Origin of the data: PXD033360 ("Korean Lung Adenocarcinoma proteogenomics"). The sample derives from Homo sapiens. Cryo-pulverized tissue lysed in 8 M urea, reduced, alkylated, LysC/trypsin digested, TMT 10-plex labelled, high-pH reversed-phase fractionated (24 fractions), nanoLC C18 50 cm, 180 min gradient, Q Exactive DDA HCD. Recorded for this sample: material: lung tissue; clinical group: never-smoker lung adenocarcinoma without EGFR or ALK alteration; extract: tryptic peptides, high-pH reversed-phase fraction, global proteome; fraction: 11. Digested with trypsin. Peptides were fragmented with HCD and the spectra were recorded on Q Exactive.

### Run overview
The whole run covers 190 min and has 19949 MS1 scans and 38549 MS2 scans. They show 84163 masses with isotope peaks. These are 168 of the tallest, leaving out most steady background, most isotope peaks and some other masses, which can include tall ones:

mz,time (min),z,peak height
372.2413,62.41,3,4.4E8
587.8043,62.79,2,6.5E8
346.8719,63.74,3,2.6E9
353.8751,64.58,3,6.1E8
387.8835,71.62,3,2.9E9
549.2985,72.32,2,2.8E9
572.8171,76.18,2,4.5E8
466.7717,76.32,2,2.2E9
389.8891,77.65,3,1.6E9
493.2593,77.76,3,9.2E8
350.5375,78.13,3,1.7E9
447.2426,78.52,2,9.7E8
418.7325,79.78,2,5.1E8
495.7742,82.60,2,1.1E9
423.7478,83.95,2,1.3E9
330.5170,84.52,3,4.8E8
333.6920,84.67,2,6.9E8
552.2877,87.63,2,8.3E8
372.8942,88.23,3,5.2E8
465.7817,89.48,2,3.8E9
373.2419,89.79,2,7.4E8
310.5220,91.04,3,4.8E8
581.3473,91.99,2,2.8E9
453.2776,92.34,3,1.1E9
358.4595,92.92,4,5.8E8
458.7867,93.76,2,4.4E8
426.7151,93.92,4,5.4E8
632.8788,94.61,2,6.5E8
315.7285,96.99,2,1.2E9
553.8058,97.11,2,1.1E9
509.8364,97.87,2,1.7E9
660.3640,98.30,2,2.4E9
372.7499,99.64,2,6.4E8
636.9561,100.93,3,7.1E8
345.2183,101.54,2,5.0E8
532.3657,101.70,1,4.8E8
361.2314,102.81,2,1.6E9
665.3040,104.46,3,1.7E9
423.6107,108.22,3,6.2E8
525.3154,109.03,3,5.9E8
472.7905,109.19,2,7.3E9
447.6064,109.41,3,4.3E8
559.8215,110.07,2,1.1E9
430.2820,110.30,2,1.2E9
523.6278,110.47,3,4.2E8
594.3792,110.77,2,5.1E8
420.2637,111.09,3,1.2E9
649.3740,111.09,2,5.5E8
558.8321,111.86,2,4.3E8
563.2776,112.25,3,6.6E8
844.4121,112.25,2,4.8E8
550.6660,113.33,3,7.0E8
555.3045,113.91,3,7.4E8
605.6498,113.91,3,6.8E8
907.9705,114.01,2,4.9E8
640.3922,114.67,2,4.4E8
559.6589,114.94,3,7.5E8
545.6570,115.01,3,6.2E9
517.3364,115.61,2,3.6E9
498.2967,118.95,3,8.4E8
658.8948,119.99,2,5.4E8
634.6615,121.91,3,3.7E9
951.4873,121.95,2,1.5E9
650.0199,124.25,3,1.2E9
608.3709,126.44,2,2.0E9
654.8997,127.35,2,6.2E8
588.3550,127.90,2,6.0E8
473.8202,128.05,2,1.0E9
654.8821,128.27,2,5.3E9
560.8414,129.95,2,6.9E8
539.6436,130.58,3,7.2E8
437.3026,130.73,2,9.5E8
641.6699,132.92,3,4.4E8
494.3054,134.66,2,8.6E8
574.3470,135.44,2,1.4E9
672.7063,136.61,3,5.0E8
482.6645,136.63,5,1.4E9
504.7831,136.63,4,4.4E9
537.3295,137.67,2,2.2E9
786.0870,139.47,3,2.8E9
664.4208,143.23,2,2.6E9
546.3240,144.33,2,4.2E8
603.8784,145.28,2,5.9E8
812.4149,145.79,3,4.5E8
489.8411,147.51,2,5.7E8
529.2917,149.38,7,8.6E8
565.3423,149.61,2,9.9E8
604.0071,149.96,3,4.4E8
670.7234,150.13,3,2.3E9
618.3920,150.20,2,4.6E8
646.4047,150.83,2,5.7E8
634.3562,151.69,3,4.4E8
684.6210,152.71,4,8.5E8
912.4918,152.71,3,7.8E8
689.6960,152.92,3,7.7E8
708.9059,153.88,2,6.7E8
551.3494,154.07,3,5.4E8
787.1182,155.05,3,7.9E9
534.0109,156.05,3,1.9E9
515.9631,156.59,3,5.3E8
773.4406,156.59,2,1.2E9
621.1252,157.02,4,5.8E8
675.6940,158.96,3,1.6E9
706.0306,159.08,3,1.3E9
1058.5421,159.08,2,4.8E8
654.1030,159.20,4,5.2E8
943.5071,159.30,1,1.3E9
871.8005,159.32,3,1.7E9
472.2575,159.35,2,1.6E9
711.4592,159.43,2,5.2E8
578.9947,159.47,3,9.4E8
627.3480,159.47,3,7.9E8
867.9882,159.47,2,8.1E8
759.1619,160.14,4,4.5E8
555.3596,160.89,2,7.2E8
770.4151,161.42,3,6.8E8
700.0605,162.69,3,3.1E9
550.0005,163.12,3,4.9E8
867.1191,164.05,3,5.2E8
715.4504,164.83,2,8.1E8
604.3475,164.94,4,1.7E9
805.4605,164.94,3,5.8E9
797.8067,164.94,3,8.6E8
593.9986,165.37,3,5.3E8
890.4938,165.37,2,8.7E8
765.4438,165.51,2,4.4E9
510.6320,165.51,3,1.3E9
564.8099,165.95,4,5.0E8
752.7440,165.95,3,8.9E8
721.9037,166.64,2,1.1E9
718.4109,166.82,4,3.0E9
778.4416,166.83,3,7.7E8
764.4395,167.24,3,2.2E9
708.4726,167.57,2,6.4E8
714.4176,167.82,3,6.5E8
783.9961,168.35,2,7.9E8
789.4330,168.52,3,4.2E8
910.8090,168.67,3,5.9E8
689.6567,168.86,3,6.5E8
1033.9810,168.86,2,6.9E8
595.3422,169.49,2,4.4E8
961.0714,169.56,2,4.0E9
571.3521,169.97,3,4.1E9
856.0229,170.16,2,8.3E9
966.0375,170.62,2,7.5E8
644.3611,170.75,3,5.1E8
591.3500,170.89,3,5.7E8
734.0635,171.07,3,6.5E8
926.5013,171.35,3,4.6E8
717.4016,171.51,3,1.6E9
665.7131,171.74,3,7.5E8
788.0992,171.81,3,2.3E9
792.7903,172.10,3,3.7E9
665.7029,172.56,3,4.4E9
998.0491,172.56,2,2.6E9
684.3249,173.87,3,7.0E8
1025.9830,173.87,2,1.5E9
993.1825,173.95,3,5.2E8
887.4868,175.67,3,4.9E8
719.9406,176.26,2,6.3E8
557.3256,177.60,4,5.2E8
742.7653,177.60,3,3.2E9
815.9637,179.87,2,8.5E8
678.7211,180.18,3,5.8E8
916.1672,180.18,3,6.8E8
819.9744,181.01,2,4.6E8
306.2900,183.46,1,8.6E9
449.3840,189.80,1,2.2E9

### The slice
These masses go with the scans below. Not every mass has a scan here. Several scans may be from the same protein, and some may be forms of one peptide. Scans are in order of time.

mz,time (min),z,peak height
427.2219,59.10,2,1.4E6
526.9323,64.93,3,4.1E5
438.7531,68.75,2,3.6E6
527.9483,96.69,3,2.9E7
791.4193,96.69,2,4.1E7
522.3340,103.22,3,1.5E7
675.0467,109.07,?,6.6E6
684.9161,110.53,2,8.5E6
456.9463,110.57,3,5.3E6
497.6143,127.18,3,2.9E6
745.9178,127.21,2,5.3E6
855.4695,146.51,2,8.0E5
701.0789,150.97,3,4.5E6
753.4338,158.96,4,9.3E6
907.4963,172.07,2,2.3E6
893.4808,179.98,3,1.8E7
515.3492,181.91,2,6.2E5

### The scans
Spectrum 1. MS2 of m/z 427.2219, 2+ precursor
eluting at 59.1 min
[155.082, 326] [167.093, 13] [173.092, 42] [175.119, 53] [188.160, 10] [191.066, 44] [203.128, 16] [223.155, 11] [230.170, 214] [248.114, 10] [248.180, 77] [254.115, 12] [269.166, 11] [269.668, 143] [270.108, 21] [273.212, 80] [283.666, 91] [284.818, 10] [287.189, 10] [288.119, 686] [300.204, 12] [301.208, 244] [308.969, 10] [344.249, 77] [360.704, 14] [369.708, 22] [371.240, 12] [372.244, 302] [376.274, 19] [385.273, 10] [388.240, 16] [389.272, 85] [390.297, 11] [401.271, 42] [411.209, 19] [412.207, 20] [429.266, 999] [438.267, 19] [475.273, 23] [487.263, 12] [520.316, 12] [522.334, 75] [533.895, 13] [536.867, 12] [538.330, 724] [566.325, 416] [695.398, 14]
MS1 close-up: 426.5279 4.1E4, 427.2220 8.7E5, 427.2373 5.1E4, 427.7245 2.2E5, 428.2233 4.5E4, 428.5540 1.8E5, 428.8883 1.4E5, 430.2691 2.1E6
Fragment ions:
191.066  y2 +GD
288.119  y3 +P
301.208  b1 +(tmt)-A
372.244  b2 +A
429.266  b3 +G
566.325  b4 +H
283.666  b4^2
360.704  b6^2 +PG
270.108  y3-H2O
273.212  a1
344.249  a2
401.271  a3
538.330  a4
155.082  internal PG
230.170  intact tag
Best hit: (tmt)-AAGHPGD
Probability correct: 0.98

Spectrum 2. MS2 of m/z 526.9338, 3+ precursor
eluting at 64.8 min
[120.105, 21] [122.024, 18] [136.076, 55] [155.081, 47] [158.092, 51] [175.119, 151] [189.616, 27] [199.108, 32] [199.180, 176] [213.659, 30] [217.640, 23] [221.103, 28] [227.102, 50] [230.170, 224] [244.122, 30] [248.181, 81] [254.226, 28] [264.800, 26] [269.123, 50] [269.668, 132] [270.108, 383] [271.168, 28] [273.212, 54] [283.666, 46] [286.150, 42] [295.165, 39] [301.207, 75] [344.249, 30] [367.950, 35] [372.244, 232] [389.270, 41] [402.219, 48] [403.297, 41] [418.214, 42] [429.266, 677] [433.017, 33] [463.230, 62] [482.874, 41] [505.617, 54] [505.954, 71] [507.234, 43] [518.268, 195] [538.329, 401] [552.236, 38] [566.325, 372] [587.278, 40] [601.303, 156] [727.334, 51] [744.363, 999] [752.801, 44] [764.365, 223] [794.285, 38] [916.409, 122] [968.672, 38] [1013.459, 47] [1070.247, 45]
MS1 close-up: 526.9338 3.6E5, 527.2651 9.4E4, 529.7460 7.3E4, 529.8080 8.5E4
Compared with scan 1, the neutral mass is about 725.35 Da heavier. Shared peaks include that scan's b1, b2, b3, b4 and b4^2. Moved by the same mass: that scan's y2 to 916.409 (y8 here), y3 to 1013.459 (y9 here).
Fragment ions:
175.119  y1 +R
518.268  y4 +SQQ
744.363  y6 +PE
916.409  y8 +GD
1013.459  y9 +P
507.234  y9^2
301.207  b1 +(tmt)-A
372.244  b2 +A
429.266  b3 +G
566.325  b4 +H
283.666  b4^2
418.214  b7^2 +PGD
158.092  y1-NH3
286.150  y2-NH3
727.334  y6-NH3
273.212  a1
344.249  a2
538.329  a4
155.081  internal PG
199.108  internal PE-CO
227.102  internal PE
270.108  internal PGD
230.170  intact tag
Best hit: (tmt)-AAGHPGDPESQQR
Probability correct: 0.99

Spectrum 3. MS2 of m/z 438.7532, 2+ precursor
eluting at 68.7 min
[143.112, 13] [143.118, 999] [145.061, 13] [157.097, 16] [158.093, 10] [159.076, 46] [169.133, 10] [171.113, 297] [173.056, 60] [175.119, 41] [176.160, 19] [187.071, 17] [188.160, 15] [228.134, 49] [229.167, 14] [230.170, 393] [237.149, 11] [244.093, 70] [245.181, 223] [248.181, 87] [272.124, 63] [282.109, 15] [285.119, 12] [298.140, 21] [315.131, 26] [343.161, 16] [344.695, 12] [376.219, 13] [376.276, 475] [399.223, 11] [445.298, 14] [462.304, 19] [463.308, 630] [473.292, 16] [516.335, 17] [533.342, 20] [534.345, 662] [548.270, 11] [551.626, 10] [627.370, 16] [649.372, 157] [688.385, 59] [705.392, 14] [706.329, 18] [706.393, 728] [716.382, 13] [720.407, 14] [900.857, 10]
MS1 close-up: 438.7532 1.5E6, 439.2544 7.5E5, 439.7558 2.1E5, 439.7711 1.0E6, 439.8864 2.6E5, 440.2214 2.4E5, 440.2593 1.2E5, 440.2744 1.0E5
Fragment ions:
376.276  y1 +K(tmt)
463.308  y2 +S
534.345  y3 +A
649.372  y4 +D
706.393  y5 +G
171.113  b2 +AV
228.134  b3 +G
343.161  b4 +D
445.298  y2-H2O
516.335  y3-H2O
688.385  y5-H2O
344.695  y5-H2O^2
143.118  a2
145.061  internal GD-CO
157.097  internal VG
159.076  internal AS
173.056  internal GD
187.071  internal DA
244.093  internal GDA
272.124  internal VGD
230.170  intact tag
Best hit: AVGDASK(tmt)
Probability correct: 0.98

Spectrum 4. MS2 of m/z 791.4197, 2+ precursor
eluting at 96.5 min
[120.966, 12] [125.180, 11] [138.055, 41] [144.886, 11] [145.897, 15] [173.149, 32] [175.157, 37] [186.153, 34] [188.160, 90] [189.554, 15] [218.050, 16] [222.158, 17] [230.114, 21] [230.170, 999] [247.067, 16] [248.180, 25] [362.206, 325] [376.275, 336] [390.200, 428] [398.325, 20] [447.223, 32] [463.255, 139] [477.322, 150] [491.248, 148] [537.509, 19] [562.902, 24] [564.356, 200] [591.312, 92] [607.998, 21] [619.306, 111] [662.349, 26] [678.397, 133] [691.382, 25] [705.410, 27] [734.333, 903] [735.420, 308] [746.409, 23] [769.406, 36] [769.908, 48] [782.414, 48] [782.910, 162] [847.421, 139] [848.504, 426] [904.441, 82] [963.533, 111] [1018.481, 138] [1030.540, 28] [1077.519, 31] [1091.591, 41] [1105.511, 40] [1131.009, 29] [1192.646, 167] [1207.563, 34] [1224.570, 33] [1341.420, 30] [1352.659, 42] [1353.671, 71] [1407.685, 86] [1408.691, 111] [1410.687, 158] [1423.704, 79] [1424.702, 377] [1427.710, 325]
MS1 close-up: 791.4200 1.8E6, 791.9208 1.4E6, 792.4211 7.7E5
Fragment ions:
376.275  y1 +K(tmt)
477.322  y2 +T
564.356  y3 +S
678.397  y4 +N
735.420  y5 +G
848.504  y6 +L
963.533  y7 +D
1091.591  y8 +Q
1192.646  y9 +T
390.200  b1 +(tmt)-C(cam)
491.248  b2 +T
619.306  b3 +Q
734.333  b4 +D
847.421  b5 +L
904.441  b6 +G
1018.481  b7 +N
1105.511  b8 +S
362.206  a1
463.255  a2
591.312  a3
1077.519  a8
782.414  precursor-H2O^2
782.910  precursor-NH3^2
230.114  internal TQ
230.170  intact tag
Best hit: (tmt)-C(cam)TQDLGNSTK(tmt)
Probability correct: 0.99

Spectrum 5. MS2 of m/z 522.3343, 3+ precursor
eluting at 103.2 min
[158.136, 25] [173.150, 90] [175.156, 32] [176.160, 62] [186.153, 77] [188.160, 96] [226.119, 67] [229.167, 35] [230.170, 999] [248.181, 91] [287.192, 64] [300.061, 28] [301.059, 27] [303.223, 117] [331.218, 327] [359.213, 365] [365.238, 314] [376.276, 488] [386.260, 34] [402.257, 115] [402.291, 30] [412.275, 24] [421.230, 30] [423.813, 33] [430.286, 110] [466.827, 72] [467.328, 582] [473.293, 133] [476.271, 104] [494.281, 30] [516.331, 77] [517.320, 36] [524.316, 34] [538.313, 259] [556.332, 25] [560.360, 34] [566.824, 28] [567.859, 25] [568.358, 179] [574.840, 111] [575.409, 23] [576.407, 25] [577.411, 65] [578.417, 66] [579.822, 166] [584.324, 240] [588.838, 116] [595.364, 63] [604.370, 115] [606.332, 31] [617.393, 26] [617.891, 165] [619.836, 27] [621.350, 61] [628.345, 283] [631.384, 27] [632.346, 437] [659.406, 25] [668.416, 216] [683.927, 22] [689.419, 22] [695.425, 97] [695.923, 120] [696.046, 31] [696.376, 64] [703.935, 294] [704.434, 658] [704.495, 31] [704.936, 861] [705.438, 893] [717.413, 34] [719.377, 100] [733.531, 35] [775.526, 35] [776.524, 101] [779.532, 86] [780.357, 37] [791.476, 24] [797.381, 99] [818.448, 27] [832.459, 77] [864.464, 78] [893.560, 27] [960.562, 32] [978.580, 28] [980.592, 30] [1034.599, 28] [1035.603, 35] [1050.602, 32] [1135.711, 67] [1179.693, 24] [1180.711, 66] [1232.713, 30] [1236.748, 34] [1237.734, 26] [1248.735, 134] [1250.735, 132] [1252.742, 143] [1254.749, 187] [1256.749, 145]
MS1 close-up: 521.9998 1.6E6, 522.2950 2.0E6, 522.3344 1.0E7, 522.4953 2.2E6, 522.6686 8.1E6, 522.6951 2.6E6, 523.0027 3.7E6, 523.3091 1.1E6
Fragment ions:
376.276  y1 +K(tmt)
733.531  y2 +K(tmt)
423.813  y3^2 +I
467.328  y4^2 +S
1135.711  y6 +SD
568.358  y6^2
617.891  y7^2 +V
331.218  b1 +(tmt)-T
430.286  b2 +V
517.320  b3 +S
632.346  b4 +D
719.377  b5 +S
832.459  b6 +I
595.364  b7^2 +K(tmt)
412.275  b2-H2O
303.223  a1
402.291  a2
516.331  precursor-H2O^3
230.170  intact tag
Best hit: (tmt)-TVSDSIK(tmt)K(tmt)
Probability correct: 0.99

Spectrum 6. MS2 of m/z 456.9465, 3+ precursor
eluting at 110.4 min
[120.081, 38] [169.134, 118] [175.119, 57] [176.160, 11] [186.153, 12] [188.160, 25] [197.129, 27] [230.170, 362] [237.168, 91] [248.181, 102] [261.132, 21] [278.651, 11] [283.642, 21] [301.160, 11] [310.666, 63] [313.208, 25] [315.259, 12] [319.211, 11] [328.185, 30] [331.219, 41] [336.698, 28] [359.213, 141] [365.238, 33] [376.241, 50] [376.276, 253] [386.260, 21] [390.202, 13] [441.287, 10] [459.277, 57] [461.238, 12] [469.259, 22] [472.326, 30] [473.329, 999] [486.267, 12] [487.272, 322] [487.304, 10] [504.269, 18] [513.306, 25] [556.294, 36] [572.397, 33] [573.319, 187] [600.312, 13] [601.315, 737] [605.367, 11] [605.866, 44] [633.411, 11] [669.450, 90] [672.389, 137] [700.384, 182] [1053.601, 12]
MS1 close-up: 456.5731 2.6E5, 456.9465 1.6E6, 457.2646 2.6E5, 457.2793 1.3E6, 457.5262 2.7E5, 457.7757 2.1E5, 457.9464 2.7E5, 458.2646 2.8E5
Fragment ions:
376.276  y1 +K(tmt)
473.329  y2 +P
237.168  y2^2
572.397  y3 +V
669.450  y4 +P
359.213  b1 +(tmt)-E
487.272  b2 +Q
601.315  b3 +N
700.384  b4 +V
469.259  b2-H2O
331.219  a1
459.277  a2
573.319  a3
672.389  a4
169.134  internal VP-CO
197.129  internal VP
230.170  intact tag
Best hit: (tmt)-EQNVPVPK(tmt)
Probability correct: 0.99

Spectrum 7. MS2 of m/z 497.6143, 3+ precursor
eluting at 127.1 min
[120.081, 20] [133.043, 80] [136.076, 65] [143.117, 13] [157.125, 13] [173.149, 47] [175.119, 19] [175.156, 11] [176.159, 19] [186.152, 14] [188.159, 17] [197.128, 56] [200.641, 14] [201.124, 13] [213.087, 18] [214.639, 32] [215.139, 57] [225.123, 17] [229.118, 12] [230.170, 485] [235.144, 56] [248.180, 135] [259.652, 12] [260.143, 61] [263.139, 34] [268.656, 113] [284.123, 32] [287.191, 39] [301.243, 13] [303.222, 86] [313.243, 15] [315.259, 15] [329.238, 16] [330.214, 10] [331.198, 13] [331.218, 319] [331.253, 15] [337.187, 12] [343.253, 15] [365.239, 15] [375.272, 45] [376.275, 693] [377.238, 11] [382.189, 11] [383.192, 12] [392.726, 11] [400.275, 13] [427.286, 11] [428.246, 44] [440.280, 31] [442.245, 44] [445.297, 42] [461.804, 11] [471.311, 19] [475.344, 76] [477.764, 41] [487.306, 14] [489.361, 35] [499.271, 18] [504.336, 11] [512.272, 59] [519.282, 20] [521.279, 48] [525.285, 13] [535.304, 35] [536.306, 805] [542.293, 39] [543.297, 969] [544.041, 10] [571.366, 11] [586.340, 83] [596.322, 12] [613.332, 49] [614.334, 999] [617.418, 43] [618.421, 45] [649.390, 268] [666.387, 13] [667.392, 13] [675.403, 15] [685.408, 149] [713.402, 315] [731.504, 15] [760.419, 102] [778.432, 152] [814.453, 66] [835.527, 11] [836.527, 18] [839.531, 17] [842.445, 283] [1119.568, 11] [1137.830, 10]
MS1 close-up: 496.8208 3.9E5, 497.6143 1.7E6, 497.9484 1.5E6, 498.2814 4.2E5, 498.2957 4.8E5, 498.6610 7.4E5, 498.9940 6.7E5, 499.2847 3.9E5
Fragment ions:
376.275  y1 +K(tmt)
536.306  y2 +C(cam)
268.656  y2^2
649.390  y3 +L
778.432  y4 +E
331.218  b1 +(tmt)-T
543.297  b3 +PD
614.334  b4 +A
713.402  b5 +V
842.445  b6 +E
519.282  y2-NH3
260.143  y2-NH3^2
760.419  y4-H2O
525.285  b3-H2O
596.322  b4-H2O
303.222  a1
400.275  a2
586.340  a4
685.408  a5
814.453  a6
201.124  internal VE-CO
213.087  internal PD
229.118  internal VE
284.123  internal PDA
383.192  internal PDAV
133.043  Imm-C(cam)
230.170  intact tag
Best hit: (tmt)-TPDAVELC(cam)K(tmt)
Probability correct: 0.99

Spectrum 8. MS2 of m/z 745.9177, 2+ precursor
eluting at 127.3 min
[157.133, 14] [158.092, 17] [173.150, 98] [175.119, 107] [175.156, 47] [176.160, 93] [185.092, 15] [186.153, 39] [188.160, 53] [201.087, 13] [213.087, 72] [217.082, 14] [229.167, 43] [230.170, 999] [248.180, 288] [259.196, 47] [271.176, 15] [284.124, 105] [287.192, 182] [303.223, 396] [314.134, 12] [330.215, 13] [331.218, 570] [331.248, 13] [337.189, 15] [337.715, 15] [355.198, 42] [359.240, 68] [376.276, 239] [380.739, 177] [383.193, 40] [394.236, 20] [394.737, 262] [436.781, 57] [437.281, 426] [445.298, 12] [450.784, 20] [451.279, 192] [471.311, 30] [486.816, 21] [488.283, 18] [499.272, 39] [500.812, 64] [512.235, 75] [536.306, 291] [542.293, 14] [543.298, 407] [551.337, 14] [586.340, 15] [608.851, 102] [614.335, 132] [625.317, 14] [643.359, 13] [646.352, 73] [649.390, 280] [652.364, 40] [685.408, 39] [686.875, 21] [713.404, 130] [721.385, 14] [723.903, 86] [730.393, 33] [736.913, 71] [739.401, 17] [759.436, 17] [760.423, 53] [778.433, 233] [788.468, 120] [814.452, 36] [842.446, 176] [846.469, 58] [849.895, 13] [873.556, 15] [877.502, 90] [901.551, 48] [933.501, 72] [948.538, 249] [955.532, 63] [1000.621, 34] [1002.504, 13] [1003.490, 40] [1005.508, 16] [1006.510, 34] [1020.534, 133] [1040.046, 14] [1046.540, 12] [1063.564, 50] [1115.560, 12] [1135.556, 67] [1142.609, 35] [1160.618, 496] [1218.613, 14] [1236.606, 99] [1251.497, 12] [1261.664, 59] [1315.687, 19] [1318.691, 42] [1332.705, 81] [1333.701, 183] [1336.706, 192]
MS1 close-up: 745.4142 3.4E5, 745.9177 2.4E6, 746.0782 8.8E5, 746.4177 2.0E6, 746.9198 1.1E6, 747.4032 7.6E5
Same neutral mass as scan 7, in a different charge state and at about the same time. Recurring here: scan 7's b3, b4, b5, b6, y1, y2, y3 and y4.
Fragment ions:
376.276  y1 +K(tmt)
536.306  y2 +C(cam)
649.390  y3 +L
778.433  y4 +E
877.502  y5 +V
948.538  y6 +A
1063.564  y7 +D
1160.618  y8 +P
331.218  b1 +(tmt)-T
543.298  b3 +PD
614.335  b4 +A
713.404  b5 +V
842.446  b6 +E
955.532  b7 +L
1115.560  b8 +C(cam)
760.423  y4-H2O
1046.540  y7-NH3
1142.609  y8-H2O
303.223  a1
586.340  a4
685.408  a5
814.452  a6
736.913  precursor-H2O^2
185.092  internal PD-CO
213.087  internal PD
284.124  internal PDA
383.193  internal PDAV
512.235  internal PDAVE
625.317  internal PDAVEL
230.170  intact tag
Best hit: (tmt)-TPDAVELC(cam)K(tmt)
Probability correct: 0.99

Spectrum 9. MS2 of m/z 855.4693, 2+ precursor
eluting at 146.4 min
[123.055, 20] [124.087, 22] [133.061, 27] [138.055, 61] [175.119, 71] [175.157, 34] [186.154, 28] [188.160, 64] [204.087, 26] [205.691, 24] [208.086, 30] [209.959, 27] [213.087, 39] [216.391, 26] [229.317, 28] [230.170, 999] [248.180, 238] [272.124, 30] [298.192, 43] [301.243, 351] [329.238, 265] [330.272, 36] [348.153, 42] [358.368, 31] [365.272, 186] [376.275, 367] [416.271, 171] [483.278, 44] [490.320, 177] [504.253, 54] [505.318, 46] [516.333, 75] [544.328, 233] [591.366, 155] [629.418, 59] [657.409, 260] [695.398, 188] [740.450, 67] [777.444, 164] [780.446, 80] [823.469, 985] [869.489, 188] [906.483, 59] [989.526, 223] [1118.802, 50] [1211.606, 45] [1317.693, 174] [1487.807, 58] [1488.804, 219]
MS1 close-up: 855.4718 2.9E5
Fragment ions:
376.275  y1 +K(tmt)
490.320  y2 +N
591.366  y3 +T
777.444  y4 +W
906.483  y5 +E
329.238  b1 +(tmt)-V
416.271  b2 +S
544.328  b3 +Q
657.409  b4 +L
989.526  y6-CH4SO
1317.693  y9-CH4SO
740.450  b5-CH4SO
869.489  b6-CH4SO
301.243  a1
516.333  a3
629.418  a4
823.469  precursor-CH4SO^2
230.170  intact tag
Best hit: (tmt)-VSQLM(ox)EWTNK(tmt)
Probability correct: 0.99

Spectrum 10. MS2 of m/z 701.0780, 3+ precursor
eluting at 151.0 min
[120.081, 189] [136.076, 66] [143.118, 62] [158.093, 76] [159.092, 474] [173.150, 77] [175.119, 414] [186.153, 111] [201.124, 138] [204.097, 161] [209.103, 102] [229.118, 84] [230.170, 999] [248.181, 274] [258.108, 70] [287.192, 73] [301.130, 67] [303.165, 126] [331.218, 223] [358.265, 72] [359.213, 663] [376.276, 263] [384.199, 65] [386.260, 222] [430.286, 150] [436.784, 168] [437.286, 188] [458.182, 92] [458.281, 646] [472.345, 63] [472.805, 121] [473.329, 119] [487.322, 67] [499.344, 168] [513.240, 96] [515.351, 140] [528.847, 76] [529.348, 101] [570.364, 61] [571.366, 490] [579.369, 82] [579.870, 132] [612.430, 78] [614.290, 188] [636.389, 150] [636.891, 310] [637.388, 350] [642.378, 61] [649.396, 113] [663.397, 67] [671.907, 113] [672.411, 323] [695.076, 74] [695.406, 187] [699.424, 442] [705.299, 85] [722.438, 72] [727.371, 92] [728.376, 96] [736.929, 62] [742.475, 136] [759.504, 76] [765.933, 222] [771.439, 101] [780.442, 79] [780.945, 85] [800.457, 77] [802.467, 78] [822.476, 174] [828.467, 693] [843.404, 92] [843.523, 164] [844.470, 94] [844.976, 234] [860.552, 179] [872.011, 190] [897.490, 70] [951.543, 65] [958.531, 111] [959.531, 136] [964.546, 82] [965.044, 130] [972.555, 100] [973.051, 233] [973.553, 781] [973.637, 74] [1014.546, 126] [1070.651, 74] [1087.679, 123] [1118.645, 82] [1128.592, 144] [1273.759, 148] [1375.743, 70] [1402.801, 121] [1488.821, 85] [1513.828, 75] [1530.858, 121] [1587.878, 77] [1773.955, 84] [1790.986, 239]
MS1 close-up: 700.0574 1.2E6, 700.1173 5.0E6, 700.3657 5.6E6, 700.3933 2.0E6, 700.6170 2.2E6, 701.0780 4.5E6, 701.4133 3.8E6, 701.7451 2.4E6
Fragment ions:
175.119  y1 +R
759.504  y4 +NIK(tmt)
860.552  y5 +T
973.637  y6 +L
487.322  y6^2
1087.679  y7 +N
1273.759  y8 +W
637.388  y8^2
1402.801  y9 +E
1530.858  y10 +Q
765.933  y10^2
822.476  y11^2 +I
872.011  y12^2 +V
359.213  b1 +(tmt)-E
458.281  b2 +V
571.366  b3 +I
699.424  b4 +Q
828.467  b5 +E
1014.546  b6 +W
1128.592  b7 +N
158.093  y1-NH3
515.351  y2-NH3
742.475  y4-NH3
843.523  y5-NH3
1070.651  y7-NH3
1513.828  y10-NH3
331.218  a1
430.286  a2
695.076  precursor-H2O^3
695.406  precursor-NH3^3
258.108  internal QE
301.130  internal WN
159.092  Imm-W
230.170  intact tag
Best hit: (tmt)-EVIQEWNLTNIK(tmt)R
Probability correct: 0.99

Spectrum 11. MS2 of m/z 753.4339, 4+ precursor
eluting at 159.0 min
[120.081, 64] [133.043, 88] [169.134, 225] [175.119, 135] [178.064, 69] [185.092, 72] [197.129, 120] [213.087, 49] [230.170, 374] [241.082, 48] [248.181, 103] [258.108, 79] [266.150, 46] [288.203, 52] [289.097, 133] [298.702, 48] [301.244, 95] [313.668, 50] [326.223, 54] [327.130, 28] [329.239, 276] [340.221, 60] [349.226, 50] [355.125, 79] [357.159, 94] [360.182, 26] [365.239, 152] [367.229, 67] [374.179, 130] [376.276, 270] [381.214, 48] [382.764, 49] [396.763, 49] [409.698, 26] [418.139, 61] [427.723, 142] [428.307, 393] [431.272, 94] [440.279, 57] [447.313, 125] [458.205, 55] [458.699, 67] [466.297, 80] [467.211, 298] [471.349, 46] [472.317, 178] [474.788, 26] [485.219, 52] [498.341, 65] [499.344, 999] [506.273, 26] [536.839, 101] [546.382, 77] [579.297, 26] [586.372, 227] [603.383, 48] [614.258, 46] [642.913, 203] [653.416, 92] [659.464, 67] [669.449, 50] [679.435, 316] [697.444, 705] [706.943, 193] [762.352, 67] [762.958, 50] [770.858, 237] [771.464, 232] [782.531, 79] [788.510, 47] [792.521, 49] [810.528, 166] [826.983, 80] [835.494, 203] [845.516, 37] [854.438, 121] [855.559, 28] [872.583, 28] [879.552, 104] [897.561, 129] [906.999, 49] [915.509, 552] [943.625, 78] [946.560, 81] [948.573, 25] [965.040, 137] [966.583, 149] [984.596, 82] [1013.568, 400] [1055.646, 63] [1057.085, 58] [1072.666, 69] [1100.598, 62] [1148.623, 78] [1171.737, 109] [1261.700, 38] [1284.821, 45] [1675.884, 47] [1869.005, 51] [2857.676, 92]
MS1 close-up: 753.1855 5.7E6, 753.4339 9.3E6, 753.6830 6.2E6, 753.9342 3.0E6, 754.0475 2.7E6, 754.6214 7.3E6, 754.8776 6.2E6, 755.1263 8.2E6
Fragment ions:
376.276  y1 +K(tmt)
447.313  y2 +A
546.382  y3 +V
659.464  y4 +L
872.583  y6 +GR
943.625  y7 +A
472.317  y7^2
1072.666  y8 +E
536.839  y8^2
1171.737  y9 +V
586.372  y9^2
1284.821  y10 +L
642.913  y10^2
706.943  y11^2 +Q
771.464  y12^2 +E
835.494  y13^2 +Q
915.509  y14^2 +C(cam)
965.040  y15^2 +V
1013.568  y16^2 +P
1057.085  y17^2 +S
1100.598  y18^2 +S
329.239  b1 +(tmt)-V
428.307  b2 +V
499.344  b3 +A
697.444  b5 +PT
810.528  b6 +I
897.561  b7 +S
984.596  b8 +S
855.559  y6-NH3
1055.646  y8-NH3
762.958  y12-NH3^2
826.983  y13-NH3^2
906.999  y14-NH3^2
1148.623  y19-NH3^2
679.435  b5-H2O
792.521  b6-H2O
879.552  b7-H2O
966.583  b8-H2O
301.244  a1
471.349  a3
669.449  a5
782.531  a6
169.134  internal PV-CO
185.092  internal SP
197.129  internal PV
258.108  internal QE
289.097  internal C(cam)Q
357.159  internal PVC(cam)
418.139  internal C(cam)QE
485.219  internal PVC(cam)Q
614.258  internal PVC(cam)QE
133.043  Imm-C(cam)
230.170  intact tag
Best hit: (tmt)-VVAPTISSPVC(cam)QEQLVEAGRLVAK(tmt) as its M+1 isotope
Probability correct: 0.99

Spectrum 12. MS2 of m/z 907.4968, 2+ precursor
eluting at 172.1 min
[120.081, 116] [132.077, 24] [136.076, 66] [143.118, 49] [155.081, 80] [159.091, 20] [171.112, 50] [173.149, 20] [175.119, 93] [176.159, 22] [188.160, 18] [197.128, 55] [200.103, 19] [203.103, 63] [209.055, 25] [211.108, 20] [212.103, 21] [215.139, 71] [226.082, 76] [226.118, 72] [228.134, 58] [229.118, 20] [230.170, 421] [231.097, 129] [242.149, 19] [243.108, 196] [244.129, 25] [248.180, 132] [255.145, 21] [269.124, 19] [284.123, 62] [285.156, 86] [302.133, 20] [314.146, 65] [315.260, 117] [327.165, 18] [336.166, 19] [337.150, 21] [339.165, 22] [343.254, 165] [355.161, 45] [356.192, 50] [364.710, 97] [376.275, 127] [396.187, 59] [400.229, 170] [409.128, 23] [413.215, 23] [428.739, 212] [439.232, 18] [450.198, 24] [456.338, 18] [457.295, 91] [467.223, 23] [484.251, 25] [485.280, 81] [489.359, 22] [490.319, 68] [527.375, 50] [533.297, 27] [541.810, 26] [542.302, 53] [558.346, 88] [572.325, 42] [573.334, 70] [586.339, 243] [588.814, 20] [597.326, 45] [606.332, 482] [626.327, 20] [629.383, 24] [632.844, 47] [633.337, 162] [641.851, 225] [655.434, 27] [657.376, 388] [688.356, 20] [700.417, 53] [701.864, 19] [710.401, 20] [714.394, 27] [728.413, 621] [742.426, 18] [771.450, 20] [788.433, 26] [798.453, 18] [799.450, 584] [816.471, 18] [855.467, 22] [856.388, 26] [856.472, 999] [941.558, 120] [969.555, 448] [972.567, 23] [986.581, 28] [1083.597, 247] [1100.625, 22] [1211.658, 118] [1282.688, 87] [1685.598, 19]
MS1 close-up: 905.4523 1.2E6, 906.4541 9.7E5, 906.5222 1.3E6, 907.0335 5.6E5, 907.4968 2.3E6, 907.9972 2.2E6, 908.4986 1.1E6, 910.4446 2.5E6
Fragment ions:
343.254  b1 +(tmt)-L
457.295  b2 +N
586.339  b3 +E
657.376  b4 +A
728.413  b5 +A
799.450  b6 +A
856.472  b7 +G
969.555  b8 +L
1083.597  b9 +N
1211.658  b10 +Q
1282.688  b11 +A
710.401  b5-H2O
315.260  a1
558.346  a3
629.383  a4
700.417  a5
771.450  a6
941.558  a8
143.118  internal GL-CO
171.112  internal GL
200.103  internal QA
203.103  internal TE-CO
226.118  internal AAT-H2O
228.134  internal LN
231.097  internal TE
242.149  internal AGL
243.108  internal NQ
244.129  internal AAT
284.123  internal ATE-H2O
285.156  internal GLN
302.133  internal ATE
314.146  internal NQA
356.192  internal LNQ
413.215  internal GLNQ
230.170  intact tag
Best hit: (tmt)-LNEAAAGLNQAATELV
Probability correct: 0.99

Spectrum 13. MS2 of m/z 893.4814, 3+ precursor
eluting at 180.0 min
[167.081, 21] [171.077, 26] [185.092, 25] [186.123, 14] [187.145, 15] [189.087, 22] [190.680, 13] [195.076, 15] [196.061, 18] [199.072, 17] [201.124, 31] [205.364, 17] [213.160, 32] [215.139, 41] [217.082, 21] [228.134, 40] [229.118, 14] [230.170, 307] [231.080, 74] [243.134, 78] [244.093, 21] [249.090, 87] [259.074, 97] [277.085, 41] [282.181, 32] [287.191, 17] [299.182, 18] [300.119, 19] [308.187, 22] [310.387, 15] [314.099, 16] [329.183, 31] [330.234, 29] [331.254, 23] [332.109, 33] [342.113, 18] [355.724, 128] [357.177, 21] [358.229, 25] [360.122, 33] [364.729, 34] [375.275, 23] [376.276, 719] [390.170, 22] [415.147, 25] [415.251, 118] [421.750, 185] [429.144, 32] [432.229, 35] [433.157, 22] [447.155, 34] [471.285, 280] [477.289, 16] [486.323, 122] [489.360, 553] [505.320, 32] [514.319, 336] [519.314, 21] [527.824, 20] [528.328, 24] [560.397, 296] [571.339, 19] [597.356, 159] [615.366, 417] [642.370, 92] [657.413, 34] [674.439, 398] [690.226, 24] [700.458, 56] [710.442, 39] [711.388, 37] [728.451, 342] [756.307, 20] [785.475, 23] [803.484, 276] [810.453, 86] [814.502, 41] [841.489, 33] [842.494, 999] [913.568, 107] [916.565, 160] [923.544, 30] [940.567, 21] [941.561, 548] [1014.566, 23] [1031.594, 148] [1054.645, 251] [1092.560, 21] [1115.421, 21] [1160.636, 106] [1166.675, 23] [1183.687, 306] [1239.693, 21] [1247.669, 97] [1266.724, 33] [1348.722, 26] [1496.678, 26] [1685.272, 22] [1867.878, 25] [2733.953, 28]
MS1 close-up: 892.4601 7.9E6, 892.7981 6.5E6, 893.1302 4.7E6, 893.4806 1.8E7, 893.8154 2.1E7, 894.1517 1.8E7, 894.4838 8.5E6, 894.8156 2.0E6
Fragment ions:
376.276  y1 +K(tmt)
489.360  y2 +L
560.397  y3 +A
674.439  y4 +N
803.484  y5 +E
916.565  y6 +L
1031.594  y7 +D
1160.636  y8 +E
1247.669  y9 +S
1348.722  y10 +T
287.191  b1 +(tmt)-G
358.229  b2 +A
415.251  b3 +G
514.319  b4 +V
615.366  b5 +T
728.451  b6 +L
842.494  b7 +N
941.561  b8 +V
1054.645  b9 +L
1183.687  b10 +E
657.413  y4-NH3
785.475  y5-H2O
1014.566  y7-NH3
597.356  b5-H2O
710.442  b6-H2O
923.544  b8-H2O
1266.724  b11-CH4SO
330.234  a2
486.323  a4
700.458  a6
814.502  a7
913.568  a8
171.077  internal TS-H2O
187.145  internal TL-CO
189.087  internal TS
199.072  internal SE-H2O
201.124  internal VT
213.160  internal VL
215.139  internal TL
217.082  internal SE
228.134  internal LN
229.118  internal DL
231.080  internal M(ox)T-H2O
243.134  internal LE
244.093  internal EN
249.090  internal M(ox)T
259.074  internal EM(ox)-H2O
277.085  internal EM(ox)
314.099  internal SED-H2O
329.183  internal TLN
332.109  internal SED
357.177  internal LEN
390.170  internal LEM(ox)
433.157  internal TSED
230.170  intact tag
Best hit: (tmt)-GAGVTLNVLEM(ox)TSEDLENALK(tmt)
Probability correct: 0.99

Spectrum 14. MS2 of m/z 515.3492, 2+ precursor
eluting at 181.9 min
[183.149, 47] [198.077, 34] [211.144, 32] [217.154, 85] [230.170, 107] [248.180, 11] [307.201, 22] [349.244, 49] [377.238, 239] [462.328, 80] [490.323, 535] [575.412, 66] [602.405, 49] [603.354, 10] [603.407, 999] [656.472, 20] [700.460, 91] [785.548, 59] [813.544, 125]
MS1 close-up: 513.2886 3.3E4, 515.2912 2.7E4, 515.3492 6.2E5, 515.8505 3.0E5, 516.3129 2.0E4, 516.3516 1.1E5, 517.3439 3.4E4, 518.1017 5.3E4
Fragment ions:
217.154  y2 +VV
377.238  b1 +(tmt)-F
490.323  b2 +L
603.407  b3 +L
700.460  b4 +P
813.544  b5 +I
349.244  a1
462.328  a2
575.412  a3
785.548  a5
183.149  internal LP-CO
211.144  internal LP
230.170  intact tag
Best hit: (tmt)-FLLPIVV
Probability correct: 0.95

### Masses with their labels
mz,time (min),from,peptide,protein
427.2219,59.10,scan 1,(tmt)-AAGHPGD,TLN1
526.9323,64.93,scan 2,(tmt)-AAGHPGDPESQQR,TLN1
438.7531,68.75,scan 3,AVGDASK(tmt),TLN1
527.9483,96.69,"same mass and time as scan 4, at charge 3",(tmt)-C(cam)TQDLGNSTK(tmt),TLN1
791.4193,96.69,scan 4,(tmt)-C(cam)TQDLGNSTK(tmt),TLN1
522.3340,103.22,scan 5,(tmt)-TVSDSIK(tmt)K(tmt),TLN1
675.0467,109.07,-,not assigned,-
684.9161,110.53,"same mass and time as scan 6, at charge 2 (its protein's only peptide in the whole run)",(tmt)-EQNVPVPK(tmt),FAHD2B (or a close relative) (rests on one peptide)
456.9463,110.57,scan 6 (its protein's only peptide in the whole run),(tmt)-EQNVPVPK(tmt),FAHD2B (or a close relative) (rests on one peptide)
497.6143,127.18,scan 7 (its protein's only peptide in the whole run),(tmt)-TPDAVELC(cam)K(tmt),SLC33A1 (rests on one peptide)
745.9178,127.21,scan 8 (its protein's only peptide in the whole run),(tmt)-TPDAVELC(cam)K(tmt),SLC33A1 (rests on one peptide)
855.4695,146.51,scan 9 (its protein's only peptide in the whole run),(tmt)-VSQLM(ox)EWTNK(tmt),MAGT1 (rests on one peptide)
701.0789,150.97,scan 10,(tmt)-EVIQEWNLTNIK(tmt)R,TLN1
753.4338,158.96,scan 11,(tmt)-VVAPTISSPVC(cam)QEQLVEAGRLVAK(tmt) as its M+1 isotope,TLN1
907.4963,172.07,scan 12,(tmt)-LNEAAAGLNQAATELV,TLN1
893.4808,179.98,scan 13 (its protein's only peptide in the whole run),(tmt)-GAGVTLNVLEM(ox)TSEDLENALK(tmt),UGT1A6 (or a close relative) (rests on one peptide)
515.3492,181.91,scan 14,(tmt)-FLLPIVV,PPP4R1

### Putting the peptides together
- Scans 1, 2, 3, 4, 5, 10, 11 and 12: 8 peptides of Talin-1 (TLN1, Q9Y490). These scans cover residues 346-358, 722-745, 1087-1096, 1172-1184, 1215-1221, 1242-1257 and 1639-1646 of its 2541 residues.